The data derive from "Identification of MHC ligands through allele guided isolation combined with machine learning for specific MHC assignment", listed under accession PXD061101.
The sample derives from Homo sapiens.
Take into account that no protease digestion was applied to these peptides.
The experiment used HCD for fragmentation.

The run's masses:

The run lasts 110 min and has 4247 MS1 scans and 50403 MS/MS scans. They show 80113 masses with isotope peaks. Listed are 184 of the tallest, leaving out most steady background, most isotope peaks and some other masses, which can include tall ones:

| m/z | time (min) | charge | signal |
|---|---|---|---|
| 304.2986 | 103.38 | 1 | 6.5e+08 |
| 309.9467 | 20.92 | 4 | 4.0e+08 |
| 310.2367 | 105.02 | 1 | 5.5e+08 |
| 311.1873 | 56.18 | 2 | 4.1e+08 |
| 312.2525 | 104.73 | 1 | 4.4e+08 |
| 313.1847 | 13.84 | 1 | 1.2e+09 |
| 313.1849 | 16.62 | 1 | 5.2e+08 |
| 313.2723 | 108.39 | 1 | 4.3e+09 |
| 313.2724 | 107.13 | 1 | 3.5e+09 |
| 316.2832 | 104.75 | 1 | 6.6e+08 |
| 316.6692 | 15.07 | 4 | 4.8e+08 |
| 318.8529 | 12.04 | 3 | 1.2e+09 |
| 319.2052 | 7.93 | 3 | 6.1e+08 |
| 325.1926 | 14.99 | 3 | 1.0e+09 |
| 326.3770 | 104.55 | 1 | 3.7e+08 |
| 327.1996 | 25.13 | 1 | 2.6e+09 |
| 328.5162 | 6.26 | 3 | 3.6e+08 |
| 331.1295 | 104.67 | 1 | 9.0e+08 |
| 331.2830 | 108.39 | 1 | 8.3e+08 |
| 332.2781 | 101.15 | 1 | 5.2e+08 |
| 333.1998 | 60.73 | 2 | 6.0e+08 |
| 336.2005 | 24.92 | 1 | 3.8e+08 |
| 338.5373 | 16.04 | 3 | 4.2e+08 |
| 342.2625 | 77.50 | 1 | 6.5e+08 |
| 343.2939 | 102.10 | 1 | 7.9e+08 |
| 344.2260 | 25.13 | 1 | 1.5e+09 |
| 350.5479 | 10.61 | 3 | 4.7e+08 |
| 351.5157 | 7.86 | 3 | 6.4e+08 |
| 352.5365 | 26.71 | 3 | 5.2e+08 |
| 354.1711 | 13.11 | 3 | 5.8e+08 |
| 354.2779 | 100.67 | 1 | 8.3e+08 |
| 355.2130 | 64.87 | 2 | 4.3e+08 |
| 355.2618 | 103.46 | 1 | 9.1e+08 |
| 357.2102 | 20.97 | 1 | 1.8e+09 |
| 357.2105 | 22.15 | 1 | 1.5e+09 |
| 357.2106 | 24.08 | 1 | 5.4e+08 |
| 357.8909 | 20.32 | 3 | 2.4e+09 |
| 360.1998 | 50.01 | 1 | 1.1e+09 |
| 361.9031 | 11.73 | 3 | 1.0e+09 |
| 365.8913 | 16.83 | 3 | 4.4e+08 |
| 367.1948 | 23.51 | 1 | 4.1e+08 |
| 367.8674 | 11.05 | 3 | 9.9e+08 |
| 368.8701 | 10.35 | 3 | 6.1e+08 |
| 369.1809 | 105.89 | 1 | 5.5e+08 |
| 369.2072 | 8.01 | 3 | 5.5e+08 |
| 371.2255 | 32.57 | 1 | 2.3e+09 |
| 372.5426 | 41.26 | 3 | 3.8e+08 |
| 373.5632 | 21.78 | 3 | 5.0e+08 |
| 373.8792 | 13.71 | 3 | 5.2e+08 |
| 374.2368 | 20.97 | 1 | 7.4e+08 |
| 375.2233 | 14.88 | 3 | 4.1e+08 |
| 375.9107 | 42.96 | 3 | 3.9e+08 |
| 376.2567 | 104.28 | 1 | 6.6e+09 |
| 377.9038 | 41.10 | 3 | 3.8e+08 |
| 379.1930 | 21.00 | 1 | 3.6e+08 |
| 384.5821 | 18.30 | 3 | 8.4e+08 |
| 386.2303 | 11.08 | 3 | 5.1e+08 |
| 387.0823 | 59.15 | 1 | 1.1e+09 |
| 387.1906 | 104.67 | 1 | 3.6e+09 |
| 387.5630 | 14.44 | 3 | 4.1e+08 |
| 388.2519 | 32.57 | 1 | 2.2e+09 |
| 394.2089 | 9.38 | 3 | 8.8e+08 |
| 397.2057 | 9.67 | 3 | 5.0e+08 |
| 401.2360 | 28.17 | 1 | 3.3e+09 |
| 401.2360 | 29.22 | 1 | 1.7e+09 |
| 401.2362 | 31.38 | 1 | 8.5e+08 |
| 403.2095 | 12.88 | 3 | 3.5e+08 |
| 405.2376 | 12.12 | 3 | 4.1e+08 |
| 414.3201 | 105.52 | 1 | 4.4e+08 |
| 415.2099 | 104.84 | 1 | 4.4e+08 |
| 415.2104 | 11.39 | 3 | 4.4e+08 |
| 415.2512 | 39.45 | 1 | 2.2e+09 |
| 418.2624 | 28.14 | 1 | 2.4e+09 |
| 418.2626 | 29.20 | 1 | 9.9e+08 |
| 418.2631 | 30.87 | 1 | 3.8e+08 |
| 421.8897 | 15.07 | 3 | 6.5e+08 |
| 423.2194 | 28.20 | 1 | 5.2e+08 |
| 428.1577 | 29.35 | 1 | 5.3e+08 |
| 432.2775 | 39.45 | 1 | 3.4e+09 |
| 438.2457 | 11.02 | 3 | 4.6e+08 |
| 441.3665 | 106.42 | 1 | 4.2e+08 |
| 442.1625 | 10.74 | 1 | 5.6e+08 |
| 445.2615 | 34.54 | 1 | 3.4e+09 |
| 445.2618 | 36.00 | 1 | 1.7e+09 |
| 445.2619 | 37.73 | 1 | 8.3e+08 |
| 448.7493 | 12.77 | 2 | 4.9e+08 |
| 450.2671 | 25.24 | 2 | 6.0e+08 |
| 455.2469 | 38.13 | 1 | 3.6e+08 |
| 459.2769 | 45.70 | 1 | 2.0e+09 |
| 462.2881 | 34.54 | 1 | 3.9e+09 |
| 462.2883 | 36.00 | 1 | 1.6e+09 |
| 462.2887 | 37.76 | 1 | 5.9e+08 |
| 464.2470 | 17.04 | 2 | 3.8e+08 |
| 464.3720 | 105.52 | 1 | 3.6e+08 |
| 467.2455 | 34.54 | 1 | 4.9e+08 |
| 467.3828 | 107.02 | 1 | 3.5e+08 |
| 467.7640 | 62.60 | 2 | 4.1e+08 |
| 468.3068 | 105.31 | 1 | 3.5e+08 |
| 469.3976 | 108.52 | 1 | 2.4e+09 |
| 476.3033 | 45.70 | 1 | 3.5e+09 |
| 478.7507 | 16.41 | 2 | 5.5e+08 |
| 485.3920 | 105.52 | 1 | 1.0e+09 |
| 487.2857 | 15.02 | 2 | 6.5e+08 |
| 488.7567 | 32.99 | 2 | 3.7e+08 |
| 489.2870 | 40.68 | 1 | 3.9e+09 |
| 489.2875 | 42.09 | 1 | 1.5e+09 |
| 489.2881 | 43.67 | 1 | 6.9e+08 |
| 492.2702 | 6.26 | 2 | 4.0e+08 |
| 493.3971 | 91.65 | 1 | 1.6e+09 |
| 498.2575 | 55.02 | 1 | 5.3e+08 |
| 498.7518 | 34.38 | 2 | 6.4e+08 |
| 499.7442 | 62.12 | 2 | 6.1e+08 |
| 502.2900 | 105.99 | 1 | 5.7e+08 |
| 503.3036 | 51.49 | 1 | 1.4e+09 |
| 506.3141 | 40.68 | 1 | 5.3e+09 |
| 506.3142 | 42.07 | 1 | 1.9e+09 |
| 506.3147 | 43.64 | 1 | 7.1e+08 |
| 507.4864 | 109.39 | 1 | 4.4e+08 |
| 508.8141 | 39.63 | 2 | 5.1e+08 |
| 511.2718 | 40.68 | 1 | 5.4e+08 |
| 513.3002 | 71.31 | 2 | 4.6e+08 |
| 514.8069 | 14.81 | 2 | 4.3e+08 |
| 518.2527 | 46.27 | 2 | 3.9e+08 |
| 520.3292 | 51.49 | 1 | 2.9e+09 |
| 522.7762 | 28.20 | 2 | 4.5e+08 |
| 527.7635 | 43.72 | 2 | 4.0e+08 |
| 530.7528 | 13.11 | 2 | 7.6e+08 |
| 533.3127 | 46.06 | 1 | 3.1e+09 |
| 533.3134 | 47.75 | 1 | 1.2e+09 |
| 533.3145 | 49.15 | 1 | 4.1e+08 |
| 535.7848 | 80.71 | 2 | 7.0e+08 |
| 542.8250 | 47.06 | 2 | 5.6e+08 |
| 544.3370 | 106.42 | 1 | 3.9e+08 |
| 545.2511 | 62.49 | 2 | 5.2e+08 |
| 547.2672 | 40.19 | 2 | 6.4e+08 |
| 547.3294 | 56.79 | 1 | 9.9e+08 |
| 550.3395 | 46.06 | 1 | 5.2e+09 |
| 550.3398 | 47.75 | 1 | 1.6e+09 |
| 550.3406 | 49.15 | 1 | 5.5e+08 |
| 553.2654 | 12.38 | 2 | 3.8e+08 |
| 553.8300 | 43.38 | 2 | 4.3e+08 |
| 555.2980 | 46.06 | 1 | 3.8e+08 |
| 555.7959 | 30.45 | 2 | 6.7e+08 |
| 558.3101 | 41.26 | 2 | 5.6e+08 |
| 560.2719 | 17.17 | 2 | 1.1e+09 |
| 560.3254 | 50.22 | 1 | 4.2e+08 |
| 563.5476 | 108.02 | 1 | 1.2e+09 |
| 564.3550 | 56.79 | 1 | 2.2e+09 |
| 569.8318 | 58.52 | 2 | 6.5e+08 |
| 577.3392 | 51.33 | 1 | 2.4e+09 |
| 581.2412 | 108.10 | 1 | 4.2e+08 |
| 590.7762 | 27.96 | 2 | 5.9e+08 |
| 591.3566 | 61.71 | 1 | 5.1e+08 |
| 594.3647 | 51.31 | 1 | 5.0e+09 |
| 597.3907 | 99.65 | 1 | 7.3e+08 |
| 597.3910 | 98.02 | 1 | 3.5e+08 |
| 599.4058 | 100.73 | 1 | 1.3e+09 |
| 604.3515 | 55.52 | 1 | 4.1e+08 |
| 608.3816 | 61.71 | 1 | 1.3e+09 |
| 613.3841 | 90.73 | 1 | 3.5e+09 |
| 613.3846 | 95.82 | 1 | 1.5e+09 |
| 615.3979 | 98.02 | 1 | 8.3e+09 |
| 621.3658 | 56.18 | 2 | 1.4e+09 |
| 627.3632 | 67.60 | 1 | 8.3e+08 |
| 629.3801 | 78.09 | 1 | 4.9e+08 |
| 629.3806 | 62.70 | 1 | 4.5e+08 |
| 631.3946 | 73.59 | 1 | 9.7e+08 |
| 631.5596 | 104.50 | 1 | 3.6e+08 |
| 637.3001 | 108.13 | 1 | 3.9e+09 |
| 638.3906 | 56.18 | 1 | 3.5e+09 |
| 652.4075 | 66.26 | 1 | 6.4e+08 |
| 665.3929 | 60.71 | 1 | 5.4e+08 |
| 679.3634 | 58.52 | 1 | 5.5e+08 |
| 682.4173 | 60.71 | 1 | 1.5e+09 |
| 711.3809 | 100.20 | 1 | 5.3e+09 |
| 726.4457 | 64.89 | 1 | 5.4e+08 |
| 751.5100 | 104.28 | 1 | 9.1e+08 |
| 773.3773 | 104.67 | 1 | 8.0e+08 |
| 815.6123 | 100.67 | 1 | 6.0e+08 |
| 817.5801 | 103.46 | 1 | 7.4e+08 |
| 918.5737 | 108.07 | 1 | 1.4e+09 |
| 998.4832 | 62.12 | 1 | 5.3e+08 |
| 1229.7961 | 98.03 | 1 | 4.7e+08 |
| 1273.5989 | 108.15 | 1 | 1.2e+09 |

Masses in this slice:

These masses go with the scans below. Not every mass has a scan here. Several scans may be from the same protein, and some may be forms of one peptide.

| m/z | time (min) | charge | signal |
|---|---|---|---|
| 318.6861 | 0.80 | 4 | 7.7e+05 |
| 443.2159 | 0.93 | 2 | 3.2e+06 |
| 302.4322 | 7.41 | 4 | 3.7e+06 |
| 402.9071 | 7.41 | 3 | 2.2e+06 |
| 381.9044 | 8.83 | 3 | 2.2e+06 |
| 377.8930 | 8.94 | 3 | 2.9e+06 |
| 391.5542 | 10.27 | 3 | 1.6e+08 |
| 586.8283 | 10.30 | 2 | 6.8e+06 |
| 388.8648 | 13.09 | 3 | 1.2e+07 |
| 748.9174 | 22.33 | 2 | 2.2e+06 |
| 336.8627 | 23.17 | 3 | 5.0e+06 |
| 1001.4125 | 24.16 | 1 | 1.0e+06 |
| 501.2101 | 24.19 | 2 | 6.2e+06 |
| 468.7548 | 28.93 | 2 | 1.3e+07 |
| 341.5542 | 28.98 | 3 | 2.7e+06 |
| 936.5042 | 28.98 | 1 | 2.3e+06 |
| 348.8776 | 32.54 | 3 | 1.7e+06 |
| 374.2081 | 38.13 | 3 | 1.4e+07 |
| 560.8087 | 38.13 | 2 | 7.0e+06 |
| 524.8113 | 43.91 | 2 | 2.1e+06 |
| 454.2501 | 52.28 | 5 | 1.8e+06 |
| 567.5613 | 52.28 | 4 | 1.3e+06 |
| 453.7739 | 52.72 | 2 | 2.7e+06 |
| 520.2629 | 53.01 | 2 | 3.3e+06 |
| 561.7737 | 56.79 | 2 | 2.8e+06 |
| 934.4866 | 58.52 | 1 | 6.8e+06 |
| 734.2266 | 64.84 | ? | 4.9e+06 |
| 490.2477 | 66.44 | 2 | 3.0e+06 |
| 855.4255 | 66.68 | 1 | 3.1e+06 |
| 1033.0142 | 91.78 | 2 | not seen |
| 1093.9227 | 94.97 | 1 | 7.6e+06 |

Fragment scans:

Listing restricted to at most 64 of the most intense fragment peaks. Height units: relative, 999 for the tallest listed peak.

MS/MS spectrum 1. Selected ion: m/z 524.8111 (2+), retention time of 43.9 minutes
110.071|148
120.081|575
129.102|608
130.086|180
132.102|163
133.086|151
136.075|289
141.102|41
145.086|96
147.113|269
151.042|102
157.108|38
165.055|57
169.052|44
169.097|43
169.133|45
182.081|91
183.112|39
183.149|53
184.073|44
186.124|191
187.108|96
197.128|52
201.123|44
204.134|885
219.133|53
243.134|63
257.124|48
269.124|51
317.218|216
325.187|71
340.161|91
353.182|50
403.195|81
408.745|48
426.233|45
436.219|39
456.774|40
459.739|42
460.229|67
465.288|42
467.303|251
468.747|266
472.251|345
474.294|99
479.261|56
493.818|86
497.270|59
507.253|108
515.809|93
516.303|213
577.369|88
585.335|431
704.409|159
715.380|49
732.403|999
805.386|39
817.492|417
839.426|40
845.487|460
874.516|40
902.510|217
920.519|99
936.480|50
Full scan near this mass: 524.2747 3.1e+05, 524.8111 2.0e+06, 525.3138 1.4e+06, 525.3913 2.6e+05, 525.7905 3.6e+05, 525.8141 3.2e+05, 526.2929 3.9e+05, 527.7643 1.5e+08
Ions assigned:
732.403	b6+
204.134	y2+
129.102	y1-H2O+
120.081	imm(F)
845.487	b7+
585.335	b5+
817.492	a7+
472.251	b4+
147.113	y1+
902.510	b8+
317.218	y3+
186.124	y2-H2O+
130.086	y1-NH3+
704.409	a6+
187.108	y2-NH3+
515.809	prec-H2O++
577.369	y5+
715.380	b6-NH3+
201.123	int. VT
874.516	a8+
183.112	int. VT-H2O
Possible sequences:
1. RVTDLFIGK: 99%

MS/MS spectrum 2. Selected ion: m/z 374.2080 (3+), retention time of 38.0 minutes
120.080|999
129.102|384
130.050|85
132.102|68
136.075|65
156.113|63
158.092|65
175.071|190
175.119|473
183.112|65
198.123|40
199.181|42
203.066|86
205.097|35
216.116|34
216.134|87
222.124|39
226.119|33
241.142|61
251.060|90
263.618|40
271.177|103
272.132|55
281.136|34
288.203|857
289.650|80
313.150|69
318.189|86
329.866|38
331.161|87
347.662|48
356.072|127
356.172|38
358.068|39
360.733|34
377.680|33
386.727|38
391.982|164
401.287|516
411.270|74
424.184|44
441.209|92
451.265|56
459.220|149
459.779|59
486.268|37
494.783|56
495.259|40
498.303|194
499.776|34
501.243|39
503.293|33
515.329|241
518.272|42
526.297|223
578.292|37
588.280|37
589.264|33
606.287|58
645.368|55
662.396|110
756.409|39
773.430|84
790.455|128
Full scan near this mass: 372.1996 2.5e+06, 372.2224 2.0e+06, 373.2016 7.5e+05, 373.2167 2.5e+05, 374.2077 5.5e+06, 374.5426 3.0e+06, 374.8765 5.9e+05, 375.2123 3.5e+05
Ions assigned:
120.080	imm(F)
288.203	y2+
401.287	y3+
175.119	y1+
515.329	y4+
498.303	y4-NH3+
175.071	a2+
459.220	b4+
790.455	y6+
662.396	y5+
271.177	y2-NH3+
441.209	b4-H2O+
331.161	b3+
216.134	int. SK
203.066	b2+
773.430	y6-NH3+
313.150	b3-H2O+
158.092	y1-NH3+
459.779	y7++
606.287	b5+
451.265	y7-NH3++
494.783	y8-NH3++
645.368	y5-NH3+
518.272	int. KQFN
198.123	int. SK-H2O
588.280	b5-H2O+
578.292	a5+
589.264	b5-NH3+
503.293	y8++
Possible sequences:
1. DSKQFNILR: 99%

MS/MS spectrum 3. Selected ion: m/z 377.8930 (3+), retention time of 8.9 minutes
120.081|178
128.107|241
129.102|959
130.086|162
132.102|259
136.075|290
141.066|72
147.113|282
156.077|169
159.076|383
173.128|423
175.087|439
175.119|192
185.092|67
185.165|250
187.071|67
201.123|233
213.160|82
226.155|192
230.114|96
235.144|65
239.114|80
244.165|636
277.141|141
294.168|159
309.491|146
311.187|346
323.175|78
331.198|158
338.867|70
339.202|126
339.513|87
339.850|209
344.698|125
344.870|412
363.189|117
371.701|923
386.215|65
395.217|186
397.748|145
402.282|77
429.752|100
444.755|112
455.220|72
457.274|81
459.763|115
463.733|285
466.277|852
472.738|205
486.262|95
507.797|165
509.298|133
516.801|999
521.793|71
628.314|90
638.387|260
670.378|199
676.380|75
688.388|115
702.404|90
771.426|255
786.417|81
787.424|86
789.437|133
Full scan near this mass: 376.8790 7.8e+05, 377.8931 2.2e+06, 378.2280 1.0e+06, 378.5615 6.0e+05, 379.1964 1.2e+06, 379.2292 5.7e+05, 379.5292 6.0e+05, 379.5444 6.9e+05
Ions assigned:
516.801	y9++
129.102	y1-H2O+
466.277	y8++
244.165	y2+
173.128	a2+
344.870	y9+++
311.187	y6-NH3++
147.113	y1+
638.387	y6+
201.123	b2+
670.378	b6-H2O+
226.155	y2-H2O+
395.217	int. THR
507.797	y9-H2O++
130.086	y1-NH3+
331.198	y3+
397.748	y7++
344.698	b6++
688.388	b6+
444.755	b8++
457.274	y8-H2O++
Possible sequences:
1. VTHRPPLSPK: 99%

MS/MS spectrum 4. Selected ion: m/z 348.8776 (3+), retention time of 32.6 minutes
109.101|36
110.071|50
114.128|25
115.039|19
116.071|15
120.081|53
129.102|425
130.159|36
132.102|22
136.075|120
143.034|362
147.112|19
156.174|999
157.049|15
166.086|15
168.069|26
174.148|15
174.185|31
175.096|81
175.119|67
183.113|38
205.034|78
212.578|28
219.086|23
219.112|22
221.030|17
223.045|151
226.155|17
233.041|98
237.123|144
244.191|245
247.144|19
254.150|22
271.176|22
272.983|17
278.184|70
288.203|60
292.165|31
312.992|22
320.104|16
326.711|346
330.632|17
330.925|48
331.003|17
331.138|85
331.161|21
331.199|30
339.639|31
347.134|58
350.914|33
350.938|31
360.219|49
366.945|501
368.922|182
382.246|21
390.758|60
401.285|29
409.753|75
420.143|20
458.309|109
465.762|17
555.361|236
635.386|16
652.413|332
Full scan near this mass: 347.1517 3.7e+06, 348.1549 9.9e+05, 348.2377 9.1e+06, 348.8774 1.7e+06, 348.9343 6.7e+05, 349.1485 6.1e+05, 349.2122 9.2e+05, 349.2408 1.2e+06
Ions assigned:
326.711	y6++
652.413	y6+
555.361	y5+
237.123	a2+
136.075	imm(Y)
458.309	y4+
278.184	y5++
175.119	y1+
288.203	y2+
390.758	y7++
401.285	y3+
271.176	y2-NH3+
382.246	y7-NH3++
635.386	y6-NH3+
Possible sequences:
1. TYKPPGLLR: 99%

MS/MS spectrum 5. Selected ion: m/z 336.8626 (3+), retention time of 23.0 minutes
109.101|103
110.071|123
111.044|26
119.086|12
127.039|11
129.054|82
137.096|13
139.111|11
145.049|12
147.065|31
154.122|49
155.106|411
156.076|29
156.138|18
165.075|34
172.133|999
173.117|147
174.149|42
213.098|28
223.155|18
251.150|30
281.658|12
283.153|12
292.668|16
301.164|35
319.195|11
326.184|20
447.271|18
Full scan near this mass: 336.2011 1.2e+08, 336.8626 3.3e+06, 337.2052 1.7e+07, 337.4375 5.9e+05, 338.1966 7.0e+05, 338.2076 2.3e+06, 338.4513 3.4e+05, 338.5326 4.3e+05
Ions assigned:
110.071	imm(H)
251.150	b2+
156.076	y1+
213.098	y2+
326.184	y3+
447.271	b4+
223.155	a2+
292.668	b5++
281.658	y5++
Possible sequences:
1. HLPVHVIGH: 90%

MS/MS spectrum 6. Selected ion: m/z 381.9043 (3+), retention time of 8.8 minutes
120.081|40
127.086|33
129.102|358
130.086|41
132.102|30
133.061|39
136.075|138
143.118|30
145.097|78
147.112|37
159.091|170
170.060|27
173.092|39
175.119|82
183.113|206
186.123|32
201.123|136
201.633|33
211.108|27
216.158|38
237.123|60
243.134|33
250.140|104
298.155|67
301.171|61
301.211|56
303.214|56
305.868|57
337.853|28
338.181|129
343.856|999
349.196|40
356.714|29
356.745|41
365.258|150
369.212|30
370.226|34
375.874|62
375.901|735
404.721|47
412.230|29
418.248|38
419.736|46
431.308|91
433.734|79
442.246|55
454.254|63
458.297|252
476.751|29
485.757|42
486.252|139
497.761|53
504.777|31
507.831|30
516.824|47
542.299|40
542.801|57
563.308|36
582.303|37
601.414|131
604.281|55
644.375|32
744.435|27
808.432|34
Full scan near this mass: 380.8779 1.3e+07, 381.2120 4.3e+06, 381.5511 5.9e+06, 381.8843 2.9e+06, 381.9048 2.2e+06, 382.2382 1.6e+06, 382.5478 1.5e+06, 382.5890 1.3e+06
Ions assigned:
375.901	prec-H2O+++
458.297	y7++
159.091	imm(W)
365.258	y6++
201.123	a2+
601.414	y5+
431.308	y3+
175.119	y1+
305.868	y7+++
303.214	y2+
301.211	y5++
356.745	y6-NH3++
216.158	y3++
582.303	b5-H2O+
507.831	y8++
211.108	b2-H2O+
Possible sequences:
1. EVWKGIKKR: 99%

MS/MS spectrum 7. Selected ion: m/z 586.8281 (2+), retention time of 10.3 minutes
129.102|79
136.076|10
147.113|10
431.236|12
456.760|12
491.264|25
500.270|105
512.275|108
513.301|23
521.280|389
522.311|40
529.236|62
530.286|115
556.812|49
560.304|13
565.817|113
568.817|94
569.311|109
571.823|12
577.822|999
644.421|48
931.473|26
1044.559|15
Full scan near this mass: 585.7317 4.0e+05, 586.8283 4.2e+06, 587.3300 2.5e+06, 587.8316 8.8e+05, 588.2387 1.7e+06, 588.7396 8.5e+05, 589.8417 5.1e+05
Ions assigned:
577.822	prec-H2O++
521.280	b8++
512.275	b8-H2O++
529.236	b4+
644.421	y5+
522.311	y8++
513.301	y8-H2O++
Possible sequences:
1. ERQDRISRL: 90%

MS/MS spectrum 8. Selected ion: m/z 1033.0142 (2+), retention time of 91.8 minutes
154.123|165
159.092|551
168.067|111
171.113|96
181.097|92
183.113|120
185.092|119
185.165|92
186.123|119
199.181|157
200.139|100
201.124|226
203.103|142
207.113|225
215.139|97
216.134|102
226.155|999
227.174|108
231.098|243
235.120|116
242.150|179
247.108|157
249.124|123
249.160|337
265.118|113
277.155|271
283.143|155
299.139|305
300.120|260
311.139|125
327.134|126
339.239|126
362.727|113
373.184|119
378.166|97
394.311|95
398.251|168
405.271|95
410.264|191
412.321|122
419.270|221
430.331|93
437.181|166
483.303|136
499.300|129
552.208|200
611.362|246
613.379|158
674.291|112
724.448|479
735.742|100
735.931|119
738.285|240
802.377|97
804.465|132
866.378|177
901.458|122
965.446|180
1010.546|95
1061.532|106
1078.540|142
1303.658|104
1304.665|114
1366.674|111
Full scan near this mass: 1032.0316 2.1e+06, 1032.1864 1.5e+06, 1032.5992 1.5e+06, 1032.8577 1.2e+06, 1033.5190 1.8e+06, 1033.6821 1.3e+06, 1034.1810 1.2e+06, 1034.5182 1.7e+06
Ions assigned: nothing assigned
Possible sequences: unassigned

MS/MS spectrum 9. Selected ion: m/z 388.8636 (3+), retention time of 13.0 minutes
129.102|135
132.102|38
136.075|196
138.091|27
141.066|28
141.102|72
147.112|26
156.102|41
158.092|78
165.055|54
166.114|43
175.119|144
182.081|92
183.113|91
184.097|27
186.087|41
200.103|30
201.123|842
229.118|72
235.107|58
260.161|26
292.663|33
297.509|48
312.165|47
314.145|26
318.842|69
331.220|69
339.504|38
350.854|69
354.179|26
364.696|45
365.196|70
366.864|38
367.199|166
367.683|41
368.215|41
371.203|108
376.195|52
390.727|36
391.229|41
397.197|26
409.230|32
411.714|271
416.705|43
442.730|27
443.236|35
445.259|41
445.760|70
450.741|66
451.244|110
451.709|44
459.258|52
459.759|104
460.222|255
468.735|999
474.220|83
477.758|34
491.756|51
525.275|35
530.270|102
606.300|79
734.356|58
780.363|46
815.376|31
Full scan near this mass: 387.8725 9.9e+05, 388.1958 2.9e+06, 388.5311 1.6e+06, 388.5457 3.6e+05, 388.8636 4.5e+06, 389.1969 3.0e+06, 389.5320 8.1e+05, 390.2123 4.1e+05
Ions assigned:
468.735	y7++
201.123	a2+
411.714	y6++
460.222	y7-NH3++
136.075	imm(Y)
175.119	y1+
606.300	y4-NH3+
158.092	y1-NH3+
229.118	b2+
331.220	y2+
734.356	y5-NH3+
376.195	y5++
312.165	y4++
166.114	y2++
186.087	int. NA
367.683	y5-NH3++
525.275	y8++
443.236	y3-NH3+
200.103	int. AQ
314.145	int. NAQ
Possible sequences:
1. DLNAQYERR: 99%

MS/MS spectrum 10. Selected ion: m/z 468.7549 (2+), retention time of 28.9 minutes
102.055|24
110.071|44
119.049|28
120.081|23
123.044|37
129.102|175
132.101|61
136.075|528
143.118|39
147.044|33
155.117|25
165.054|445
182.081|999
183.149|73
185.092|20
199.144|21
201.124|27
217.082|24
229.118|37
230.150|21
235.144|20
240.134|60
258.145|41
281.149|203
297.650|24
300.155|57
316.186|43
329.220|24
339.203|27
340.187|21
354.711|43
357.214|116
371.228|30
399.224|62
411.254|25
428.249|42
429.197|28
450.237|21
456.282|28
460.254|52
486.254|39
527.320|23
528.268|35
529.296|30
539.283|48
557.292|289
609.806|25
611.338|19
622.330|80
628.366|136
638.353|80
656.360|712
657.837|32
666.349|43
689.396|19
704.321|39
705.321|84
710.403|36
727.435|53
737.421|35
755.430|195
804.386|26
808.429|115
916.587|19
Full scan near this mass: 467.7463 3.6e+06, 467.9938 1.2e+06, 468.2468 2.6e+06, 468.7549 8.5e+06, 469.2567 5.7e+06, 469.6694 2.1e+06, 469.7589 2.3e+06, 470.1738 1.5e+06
Ions assigned:
182.081	y1+
656.360	b6+
136.075	imm(Y)
557.292	b5+
281.149	y2+
755.430	b7+
628.366	a6+
357.214	b3+
638.353	b6-H2O+
399.224	int. VEAV
240.134	b2-H2O+
300.155	int. VEA
727.435	a7+
539.283	b5-H2O+
258.145	b2+
486.254	b4+
229.118	int. EV
737.421	b7-H2O+
529.296	a5+
429.197	int. EVEA
201.124	int. EV-CO
339.203	b3-H2O+
102.055	imm(E)
329.220	a3+
199.144	int. VV
340.187	b3-NH3+
230.150	a2+
Possible sequences:
1. KEVEAVVY: 99%

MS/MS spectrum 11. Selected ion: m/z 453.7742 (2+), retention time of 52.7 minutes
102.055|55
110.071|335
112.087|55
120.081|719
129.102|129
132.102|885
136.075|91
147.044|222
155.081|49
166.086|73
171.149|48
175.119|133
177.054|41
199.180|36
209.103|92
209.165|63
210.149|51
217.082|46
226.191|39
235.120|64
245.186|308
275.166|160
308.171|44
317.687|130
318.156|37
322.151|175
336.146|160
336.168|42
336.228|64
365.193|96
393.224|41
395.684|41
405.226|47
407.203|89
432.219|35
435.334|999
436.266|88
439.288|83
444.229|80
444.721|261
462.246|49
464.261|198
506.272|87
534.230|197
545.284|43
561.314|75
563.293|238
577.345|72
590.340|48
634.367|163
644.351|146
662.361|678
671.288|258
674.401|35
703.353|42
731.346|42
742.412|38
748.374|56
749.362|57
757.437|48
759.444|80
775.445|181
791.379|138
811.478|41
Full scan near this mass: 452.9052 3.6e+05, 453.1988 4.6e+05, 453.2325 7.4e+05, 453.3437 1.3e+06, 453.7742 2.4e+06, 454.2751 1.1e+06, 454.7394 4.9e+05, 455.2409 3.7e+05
Ions assigned:
132.102	y1+
662.361	b7+
110.071	imm(H)
245.186	y2+
563.293	b6+
775.445	b8+
634.367	a7+
644.351	b7-H2O+
365.193	int. HAVG
407.203	b4+
506.272	b5+
561.314	int. PHAVGV
462.246	int. PHAVG
757.437	b8-H2O+
405.226	int. PHAV
308.171	a3+
545.284	b6-H2O+
336.168	b3+
318.156	b3-H2O+
Possible sequences:
1. TPHAVGVLL: 99%

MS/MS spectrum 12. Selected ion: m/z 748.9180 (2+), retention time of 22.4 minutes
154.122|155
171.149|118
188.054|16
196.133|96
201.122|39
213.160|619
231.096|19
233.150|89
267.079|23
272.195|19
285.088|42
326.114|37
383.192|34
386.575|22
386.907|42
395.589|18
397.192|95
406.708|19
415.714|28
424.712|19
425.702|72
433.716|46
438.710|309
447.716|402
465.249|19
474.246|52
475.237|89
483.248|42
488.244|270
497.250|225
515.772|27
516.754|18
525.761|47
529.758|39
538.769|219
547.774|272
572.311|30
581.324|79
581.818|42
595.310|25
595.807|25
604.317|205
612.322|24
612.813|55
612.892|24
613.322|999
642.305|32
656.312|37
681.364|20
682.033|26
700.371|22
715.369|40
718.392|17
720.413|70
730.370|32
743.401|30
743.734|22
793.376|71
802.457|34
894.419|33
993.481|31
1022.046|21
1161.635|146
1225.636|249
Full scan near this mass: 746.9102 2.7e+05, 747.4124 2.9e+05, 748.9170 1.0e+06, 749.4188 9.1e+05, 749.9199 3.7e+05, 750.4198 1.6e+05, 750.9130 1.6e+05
Ions assigned: nothing assigned
Possible sequences: none found

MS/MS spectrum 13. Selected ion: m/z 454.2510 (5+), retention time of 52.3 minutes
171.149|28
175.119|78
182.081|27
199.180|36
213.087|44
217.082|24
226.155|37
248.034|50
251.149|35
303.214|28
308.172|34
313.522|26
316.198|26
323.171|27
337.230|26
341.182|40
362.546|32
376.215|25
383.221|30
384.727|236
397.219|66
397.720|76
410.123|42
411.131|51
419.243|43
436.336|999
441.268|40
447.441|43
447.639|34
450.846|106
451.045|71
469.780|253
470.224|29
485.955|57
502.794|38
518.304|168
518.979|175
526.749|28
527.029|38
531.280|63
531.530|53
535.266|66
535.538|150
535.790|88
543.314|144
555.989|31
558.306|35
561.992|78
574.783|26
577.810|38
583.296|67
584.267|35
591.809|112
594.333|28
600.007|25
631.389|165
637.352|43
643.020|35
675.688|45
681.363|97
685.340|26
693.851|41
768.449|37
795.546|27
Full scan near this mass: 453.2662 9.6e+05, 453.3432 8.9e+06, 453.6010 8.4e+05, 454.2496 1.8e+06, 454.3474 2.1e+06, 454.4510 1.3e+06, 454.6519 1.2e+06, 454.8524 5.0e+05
Ions assigned:
469.780	y8++
384.727	y6++
518.979	y13+++
518.304	y4+
631.389	y5+
543.314	y9++
591.809	b10++
450.846	prec-NH3^5
681.363	y17+++
561.992	y14+++
175.119	y1+
451.045	prec-NH3^5 isotope
583.296	b10-NH3++
535.266	b9++
485.955	y12+++
213.087	int. PD
693.851	b12++
341.182	b3+
441.268	y7++
768.449	y6+
226.155	b2+
643.020	y16+++
251.149	int. LH
584.267	b5+
308.172	int. GLH
362.546	y9+++
470.224	b4+
526.749	b9-NH3++
303.214	y2+
323.171	b3-H2O+
316.198	y5++
313.522	y8+++
685.340	b12-NH3++
376.215	y6-NH3++
600.007	y15+++
Possible sequences:
1. KPDENEVRTLFGLHLSQKR: 99%

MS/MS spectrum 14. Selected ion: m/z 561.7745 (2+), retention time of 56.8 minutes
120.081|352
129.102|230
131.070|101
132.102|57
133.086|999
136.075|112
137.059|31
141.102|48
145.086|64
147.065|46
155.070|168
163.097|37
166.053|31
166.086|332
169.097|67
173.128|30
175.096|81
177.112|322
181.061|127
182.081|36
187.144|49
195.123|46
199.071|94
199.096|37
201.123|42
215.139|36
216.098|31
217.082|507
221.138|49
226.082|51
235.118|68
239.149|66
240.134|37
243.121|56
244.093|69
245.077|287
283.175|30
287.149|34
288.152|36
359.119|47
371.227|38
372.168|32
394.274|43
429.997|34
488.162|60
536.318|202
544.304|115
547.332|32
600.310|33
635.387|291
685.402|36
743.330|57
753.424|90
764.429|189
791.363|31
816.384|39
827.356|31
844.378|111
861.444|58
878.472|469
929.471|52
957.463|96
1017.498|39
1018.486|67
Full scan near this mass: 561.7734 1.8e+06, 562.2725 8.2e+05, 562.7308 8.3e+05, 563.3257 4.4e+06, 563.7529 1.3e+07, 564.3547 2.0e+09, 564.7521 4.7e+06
Ions assigned:
217.082	a2+
878.472	y7+
120.081	imm(F)
166.086	y1+
635.387	y5+
245.077	b2+
536.318	y4+
764.429	y6+
844.378	b7+
957.463	b8+
244.093	int. EN
488.162	b4+
861.444	y7-NH3+
743.330	b6+
929.471	a8+
226.082	int. EN-H2O
187.144	int. TL-CO
359.119	b3+
816.384	a7+
215.139	int. TL
372.168	b6++
216.098	int. EN-CO
827.356	b7-NH3+
Possible sequences:
1. DENEVRTLF: 99%

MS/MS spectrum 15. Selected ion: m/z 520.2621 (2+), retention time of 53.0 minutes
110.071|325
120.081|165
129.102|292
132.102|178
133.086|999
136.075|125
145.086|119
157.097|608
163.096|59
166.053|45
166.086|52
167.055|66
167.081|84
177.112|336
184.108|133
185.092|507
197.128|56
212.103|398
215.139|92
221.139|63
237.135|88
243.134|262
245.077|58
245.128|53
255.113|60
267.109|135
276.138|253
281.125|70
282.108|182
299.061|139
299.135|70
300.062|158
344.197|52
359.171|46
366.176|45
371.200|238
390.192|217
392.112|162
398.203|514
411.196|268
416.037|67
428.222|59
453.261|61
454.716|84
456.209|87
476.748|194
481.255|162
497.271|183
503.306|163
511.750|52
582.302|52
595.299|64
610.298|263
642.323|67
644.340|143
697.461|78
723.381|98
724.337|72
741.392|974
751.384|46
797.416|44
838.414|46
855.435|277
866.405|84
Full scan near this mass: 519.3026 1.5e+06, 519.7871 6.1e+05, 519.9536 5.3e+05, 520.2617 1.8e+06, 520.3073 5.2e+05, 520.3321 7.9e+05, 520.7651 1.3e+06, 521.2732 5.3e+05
Ions assigned:
741.392	y6+
157.097	a2+
398.203	y3+
185.092	b2+
212.103	int. PN
110.071	imm(H)
855.435	y7+
610.298	int. PFVHE
243.134	y2-H2O+
371.200	y6++
390.192	b7++
476.748	y8++
497.271	y4+
282.108	b3-NH3+
132.102	y1+
120.081	imm(F)
481.255	int. PFVH
644.340	y5+
267.109	int. HE
184.108	int. PN-CO
723.381	y6-H2O+
237.135	int. VH
454.716	b8++
167.081	b2-H2O+
281.125	b3-H2O+
299.135	b3+
642.323	b6+
428.222	y7++
245.128	int. PF
511.750	prec-NH3++
344.197	int. PFV
838.414	y7-NH3+
359.171	int. NPF
366.176	int. VHE
Possible sequences:
1. SPNPFVHEL: 99%

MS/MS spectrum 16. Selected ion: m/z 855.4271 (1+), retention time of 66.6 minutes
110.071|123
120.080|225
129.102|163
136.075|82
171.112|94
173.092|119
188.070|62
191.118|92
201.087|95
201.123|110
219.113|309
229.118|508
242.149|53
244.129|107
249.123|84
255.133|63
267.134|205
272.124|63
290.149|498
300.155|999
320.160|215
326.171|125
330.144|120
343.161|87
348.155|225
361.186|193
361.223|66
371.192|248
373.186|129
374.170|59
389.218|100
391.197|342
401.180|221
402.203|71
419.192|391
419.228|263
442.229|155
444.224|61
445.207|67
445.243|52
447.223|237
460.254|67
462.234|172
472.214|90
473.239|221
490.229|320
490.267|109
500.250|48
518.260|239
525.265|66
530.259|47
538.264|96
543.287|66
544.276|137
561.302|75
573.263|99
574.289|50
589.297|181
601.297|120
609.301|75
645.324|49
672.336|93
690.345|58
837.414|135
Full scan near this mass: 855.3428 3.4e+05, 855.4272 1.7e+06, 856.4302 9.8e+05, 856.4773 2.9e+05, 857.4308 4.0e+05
Ions assigned:
300.155	b3+
229.118	b2+
290.149	int. AFA
419.192	int. EAFA
391.197	y4-H2O+
419.228	a4+
518.260	b5+
447.223	b4+
348.155	int. EAF
120.080	imm(F)
320.160	y3-H2O+
267.134	y2+
361.186	int. AFAA
589.297	b6+
837.414	prec-H2O+
330.144	int. EAF-H2O
201.123	a2+
490.267	a5+
244.129	int. AAT
538.264	y5-H2O+
672.336	b7-H2O+
249.123	y2-H2O+
609.301	y6-H2O+
561.302	a6+
690.345	b7+
500.250	b5-H2O+
Possible sequences:
1. VEAFAATF: 99%

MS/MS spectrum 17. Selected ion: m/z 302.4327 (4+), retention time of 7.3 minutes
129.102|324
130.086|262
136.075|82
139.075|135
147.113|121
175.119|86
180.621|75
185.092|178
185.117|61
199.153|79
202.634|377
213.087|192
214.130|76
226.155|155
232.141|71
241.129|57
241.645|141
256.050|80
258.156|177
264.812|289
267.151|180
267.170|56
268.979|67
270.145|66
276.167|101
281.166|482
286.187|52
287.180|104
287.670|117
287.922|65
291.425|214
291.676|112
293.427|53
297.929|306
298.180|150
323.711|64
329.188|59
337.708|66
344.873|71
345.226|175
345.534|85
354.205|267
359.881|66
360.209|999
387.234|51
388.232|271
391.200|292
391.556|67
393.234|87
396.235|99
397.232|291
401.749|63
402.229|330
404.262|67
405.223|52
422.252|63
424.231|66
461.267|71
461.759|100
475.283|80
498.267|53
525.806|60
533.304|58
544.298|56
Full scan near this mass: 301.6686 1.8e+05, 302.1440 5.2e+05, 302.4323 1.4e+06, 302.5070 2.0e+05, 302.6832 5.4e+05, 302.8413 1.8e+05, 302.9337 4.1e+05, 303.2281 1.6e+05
Ions assigned:
281.166	b4++
202.634	y3++
402.229	b6++
129.102	y1-H2O+
297.929	prec-H2O++++
354.205	b8+++
130.086	y1-NH3+
258.156	b2+
298.180	prec-H2O++++ isotope
147.113	y1+
393.234	y6-NH3++
475.283	y7++
404.262	y3+
337.708	b5++
401.749	y6++
525.806	y8++
533.304	y4+
241.129	b2-NH3+
544.298	b4-NH3+
405.223	b3+
286.187	y2-NH3+
387.234	y3-NH3+
Possible sequences:
1. RTFRIETRK: 99%

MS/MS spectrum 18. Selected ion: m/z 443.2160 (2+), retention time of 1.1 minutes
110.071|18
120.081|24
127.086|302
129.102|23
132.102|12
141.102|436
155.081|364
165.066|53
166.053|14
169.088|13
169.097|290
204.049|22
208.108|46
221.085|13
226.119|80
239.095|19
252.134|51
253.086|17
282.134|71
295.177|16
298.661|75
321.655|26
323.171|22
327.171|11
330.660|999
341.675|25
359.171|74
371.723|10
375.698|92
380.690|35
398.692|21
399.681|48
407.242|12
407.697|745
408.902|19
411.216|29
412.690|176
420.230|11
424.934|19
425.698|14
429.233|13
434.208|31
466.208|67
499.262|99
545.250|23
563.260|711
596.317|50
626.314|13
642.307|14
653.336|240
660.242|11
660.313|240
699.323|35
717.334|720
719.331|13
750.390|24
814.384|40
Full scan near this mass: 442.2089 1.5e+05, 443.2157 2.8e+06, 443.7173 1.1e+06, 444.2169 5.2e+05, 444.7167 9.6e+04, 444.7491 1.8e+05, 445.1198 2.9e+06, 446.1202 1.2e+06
Ions assigned:
330.660	y6++
407.697	y8++
717.334	y7+
563.260	y5+
141.102	a2+
155.081	int. PG
127.086	int. PG-CO
169.097	b2+
660.313	y6+
653.336	y7-CH4SO+
499.262	y5-CH4SO+
375.698	y8-CH4SO++
226.119	b3+
298.661	y6-CH4SO++
359.171	y7++
282.134	y5++
466.208	y4+
252.134	int. PGP
596.317	y6-CH4SO+
208.108	b3-H2O+
814.384	y8+
699.323	y7-H2O+
434.208	prec-H2O++
411.216	prec-CH4SO++
321.655	y6-H2O++
750.390	y8-CH4SO+
545.250	y5-H2O+
323.171	b4+
398.692	y8-H2O++
253.086	y2+
295.177	a4+
166.053	y1+
642.307	y6-H2O+
327.171	y7-CH4SO++
Possible sequences:
1. APGPPGRSM[Oxidation]: 99%

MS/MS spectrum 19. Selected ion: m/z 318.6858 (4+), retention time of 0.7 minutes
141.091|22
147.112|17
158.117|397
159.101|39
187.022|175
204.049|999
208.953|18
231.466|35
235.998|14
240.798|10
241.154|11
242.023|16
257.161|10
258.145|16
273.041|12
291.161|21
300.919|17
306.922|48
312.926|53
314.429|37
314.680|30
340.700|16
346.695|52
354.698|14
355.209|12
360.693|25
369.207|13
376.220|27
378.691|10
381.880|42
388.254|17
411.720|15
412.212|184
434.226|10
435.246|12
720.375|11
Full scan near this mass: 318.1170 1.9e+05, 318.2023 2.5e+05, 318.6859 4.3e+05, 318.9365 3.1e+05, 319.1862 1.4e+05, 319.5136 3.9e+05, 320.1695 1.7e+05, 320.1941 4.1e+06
Ions assigned:
381.880	y9+++
314.429	prec-NH3++++
314.680	prec-NH3++++ isotope
360.693	b6-NH3++
388.254	y3+
147.112	y1+
258.145	y2-NH3+
369.207	b6++
720.375	b6-NH3+
434.226	b7-NH3++
257.161	b4++
Possible sequences:
1. KVRESHFLQK: 90%

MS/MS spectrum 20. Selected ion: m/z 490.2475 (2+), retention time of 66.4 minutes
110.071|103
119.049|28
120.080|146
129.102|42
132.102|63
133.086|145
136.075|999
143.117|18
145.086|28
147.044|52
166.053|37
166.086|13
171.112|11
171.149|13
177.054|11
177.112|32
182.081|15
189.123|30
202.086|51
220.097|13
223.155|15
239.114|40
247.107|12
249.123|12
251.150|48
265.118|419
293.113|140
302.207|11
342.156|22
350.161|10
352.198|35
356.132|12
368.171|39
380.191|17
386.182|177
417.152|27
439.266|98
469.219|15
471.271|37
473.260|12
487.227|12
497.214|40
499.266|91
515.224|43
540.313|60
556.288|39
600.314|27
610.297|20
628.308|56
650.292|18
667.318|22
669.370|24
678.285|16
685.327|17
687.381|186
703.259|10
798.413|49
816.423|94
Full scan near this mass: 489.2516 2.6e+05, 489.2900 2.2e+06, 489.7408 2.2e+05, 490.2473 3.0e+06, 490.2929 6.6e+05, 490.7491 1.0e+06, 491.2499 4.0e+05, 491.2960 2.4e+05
Ions assigned:
136.075	imm(Y)
265.118	a2+
687.381	y6+
386.182	int. FTH
120.080	imm(F)
293.113	b2+
110.071	imm(H)
439.266	y4+
816.423	y7+
499.266	int. FTHL
132.102	y1+
540.313	y5+
798.413	y7-H2O+
251.150	int. HL
515.224	int. EFTH
239.114	int. TH
368.171	int. FTH-H2O
352.198	int. THL
189.123	y2+
669.370	y6-H2O+
650.292	a5+
678.285	b5+
223.155	int. HL-CO
249.123	int. FT
302.207	y3+
171.112	y2-H2O+
Possible sequences:
1. YEFTHLGL: 99%

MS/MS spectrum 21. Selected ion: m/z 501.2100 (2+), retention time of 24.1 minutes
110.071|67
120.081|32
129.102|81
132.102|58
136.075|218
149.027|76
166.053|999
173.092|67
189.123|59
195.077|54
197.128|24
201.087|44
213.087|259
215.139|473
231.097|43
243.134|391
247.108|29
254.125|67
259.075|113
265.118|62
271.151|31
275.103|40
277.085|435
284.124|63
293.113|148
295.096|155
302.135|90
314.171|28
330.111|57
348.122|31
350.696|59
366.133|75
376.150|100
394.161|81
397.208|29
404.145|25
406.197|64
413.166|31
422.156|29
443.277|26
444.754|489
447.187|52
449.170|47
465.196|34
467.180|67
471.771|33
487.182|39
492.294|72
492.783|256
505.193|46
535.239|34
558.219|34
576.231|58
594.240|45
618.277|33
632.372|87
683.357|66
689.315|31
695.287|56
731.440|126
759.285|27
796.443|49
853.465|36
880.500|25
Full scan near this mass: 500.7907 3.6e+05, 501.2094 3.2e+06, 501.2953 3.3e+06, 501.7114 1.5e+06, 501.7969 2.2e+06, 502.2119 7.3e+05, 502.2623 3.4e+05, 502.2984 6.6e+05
Ions assigned:
166.053	y1+
215.139	a2+
277.085	y2-H2O+
243.134	b2+
136.075	imm(Y)
295.096	y2+
293.113	int. EY
376.150	int. YET-H2O
302.135	y3-CH4SO+
394.161	int. YET
366.133	y3+
467.180	y4+
173.092	int. TA
406.197	b3+
265.118	int. EY-CO
695.287	y6-CH4SO+
449.170	y4-H2O+
201.087	int. AE
231.097	y2-CH4SO+
275.103	int. EY-H2O
465.196	int. YETA
535.239	b4+
618.277	b5-H2O+
348.122	y3-H2O+
689.315	b6-H2O+
422.156	int. EYE
759.285	y6+
404.145	int. EYE-H2O
Possible sequences:
1. LEYETAEM[Oxidation]: 99%

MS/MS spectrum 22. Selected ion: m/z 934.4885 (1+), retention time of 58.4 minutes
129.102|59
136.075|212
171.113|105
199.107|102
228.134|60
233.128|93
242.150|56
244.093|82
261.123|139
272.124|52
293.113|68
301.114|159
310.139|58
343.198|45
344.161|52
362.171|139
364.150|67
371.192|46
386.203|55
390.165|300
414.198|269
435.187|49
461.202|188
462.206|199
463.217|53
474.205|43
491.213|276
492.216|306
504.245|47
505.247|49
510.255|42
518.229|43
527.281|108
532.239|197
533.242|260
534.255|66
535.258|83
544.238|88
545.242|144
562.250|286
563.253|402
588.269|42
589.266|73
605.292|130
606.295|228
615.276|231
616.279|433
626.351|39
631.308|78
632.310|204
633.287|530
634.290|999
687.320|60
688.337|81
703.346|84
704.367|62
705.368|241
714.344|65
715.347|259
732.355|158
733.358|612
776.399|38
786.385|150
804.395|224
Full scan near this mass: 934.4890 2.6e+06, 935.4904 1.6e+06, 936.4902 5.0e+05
Ions assigned:
633.287	b6+
390.165	int. PYE
562.250	b5+
491.213	b4+
615.276	b6-H2O+
136.075	imm(Y)
532.239	int. PYEAA
461.202	int. PYEA
732.355	b7+
362.171	b3+
605.292	a6+
171.113	a2+
199.107	b2+
544.238	b5-H2O+
631.308	int. PYEAAV
364.150	int. YEA
534.255	a5+
714.344	b7-H2O+
242.150	int. AAV
463.217	a4+
272.124	int. EAA
435.187	int. YEAA
371.192	int. EAAV
Possible sequences:
1. TPYEAAVAL: 99%

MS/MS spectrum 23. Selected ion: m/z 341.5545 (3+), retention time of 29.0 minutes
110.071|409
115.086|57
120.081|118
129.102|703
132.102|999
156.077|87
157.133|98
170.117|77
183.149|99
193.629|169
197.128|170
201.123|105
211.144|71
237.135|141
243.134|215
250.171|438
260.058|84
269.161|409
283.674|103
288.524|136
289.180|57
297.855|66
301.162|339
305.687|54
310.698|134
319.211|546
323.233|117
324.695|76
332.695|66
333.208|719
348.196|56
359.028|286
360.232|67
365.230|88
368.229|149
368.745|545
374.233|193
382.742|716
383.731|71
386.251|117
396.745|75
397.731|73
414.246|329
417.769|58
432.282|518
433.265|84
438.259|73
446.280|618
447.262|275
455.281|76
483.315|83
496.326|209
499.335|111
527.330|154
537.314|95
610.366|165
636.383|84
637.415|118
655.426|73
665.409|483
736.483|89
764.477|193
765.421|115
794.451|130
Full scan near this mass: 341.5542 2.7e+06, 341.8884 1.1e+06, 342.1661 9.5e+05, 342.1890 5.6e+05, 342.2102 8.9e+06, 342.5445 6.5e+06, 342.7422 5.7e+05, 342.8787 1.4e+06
Ions assigned:
132.102	y1+
446.280	b8++
319.211	b6-H2O++
368.745	b7-H2O++
269.161	y2+
110.071	imm(H)
301.162	b3+
414.246	b4+
496.326	y4+
527.330	b5+
368.229	y3+
637.415	b6-H2O+
386.251	a4+
499.335	a5+
736.483	b7-H2O+
365.230	int. KVH
483.315	y8++
655.426	b6+
Possible sequences:
1. GSRLIKVHL: 99%

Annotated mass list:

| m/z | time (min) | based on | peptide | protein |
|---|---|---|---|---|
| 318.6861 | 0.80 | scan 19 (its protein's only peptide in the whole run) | KVRESHFLQK | KHNYN (rests on one peptide) |
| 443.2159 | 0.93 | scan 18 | APGPPGRSM[Oxidation] | RAVER1 |
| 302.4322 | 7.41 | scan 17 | RTFRIETRK | EIF3G |
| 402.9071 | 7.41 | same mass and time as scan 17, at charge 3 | RTFRIETRK | EIF3G |
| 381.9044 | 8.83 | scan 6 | EVWKGIKKR | TSR3 |
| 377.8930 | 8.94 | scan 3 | VTHRPPLSPK | RAVER1 |
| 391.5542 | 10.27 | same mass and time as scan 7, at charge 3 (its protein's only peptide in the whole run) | ERQDRISRL | ZNRD2 (rests on one peptide) |
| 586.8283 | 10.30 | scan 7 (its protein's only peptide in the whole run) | ERQDRISRL | ZNRD2 (rests on one peptide) |
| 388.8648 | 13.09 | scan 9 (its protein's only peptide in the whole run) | DLNAQYERR | BBC3 (rests on one peptide) |
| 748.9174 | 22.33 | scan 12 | unknown | - |
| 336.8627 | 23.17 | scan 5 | HLPVHVIGH | RTTN |
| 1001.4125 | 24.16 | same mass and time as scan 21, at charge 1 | LEYETAEM[Oxidation] | RAVER1 |
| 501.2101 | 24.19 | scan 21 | LEYETAEM[Oxidation] | RAVER1 |
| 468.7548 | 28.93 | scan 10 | KEVEAVVY | DPH1 |
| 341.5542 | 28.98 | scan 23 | GSRLIKVHL | RPS7 |
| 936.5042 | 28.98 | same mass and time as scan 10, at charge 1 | KEVEAVVY | DPH1 |
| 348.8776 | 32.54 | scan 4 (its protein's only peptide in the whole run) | TYKPPGLLR | CARNS1 (rests on one peptide) |
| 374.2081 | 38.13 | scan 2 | DSKQFNILR | PIGN |
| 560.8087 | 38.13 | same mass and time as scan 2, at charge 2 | DSKQFNILR | PIGN |
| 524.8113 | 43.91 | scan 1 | RVTDLFIGK | RTTN |
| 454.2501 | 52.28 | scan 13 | KPDENEVRTLFGLHLSQKR | ATIC |
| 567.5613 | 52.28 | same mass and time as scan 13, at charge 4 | KPDENEVRTLFGLHLSQKR | ATIC |
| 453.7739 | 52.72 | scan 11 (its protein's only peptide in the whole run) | TPHAVGVLL | DHCR7 (rests on one peptide) |
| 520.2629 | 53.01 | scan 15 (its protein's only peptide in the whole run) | SPNPFVHEL | LPCAT4 (rests on one peptide) |
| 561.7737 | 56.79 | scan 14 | DENEVRTLF | ATIC |
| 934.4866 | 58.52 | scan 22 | TPYEAAVAL | DPH1 |
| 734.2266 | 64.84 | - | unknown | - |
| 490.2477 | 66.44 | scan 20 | YEFTHLGL | FMNL1 |
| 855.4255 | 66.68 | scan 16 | VEAFAATF | TSR3 |
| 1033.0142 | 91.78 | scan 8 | unknown | - |
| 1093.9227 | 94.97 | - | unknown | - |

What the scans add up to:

- Scans 1 and 5: 2 peptides of Rotatin (RTTN, Q86VV8). These scans cover residues 803-811 and 987-995 of its 2226 residues.
- Scans 3, 18 and 21: 3 peptides of Ribonucleoprotein PTB-binding 1 (RAVER1, Q8IY67). These scans cover residues 7-16, 267-274 and 298-306 of its 606 residues.
- Scans 6 and 16: 2 peptides of 18S rRNA aminocarboxypropyltransferase (TSR3, Q9UJK0). These scans cover residues 165-172 and 301-309 of its 312 residues.
- Scans 10 and 22: 2 peptides of 2-(3-amino-3-carboxypropyl)histidine synthase subunit 1 (DPH1, Q9BZG8). These scans cover residues 221-228 and 359-367 of its 438 residues.
- Scans 13 and 14: 2 peptides of Bifunctional purine biosynthesis protein ATIC (ATIC, P31939). These scans cover residues 372-390 of its 592 residues.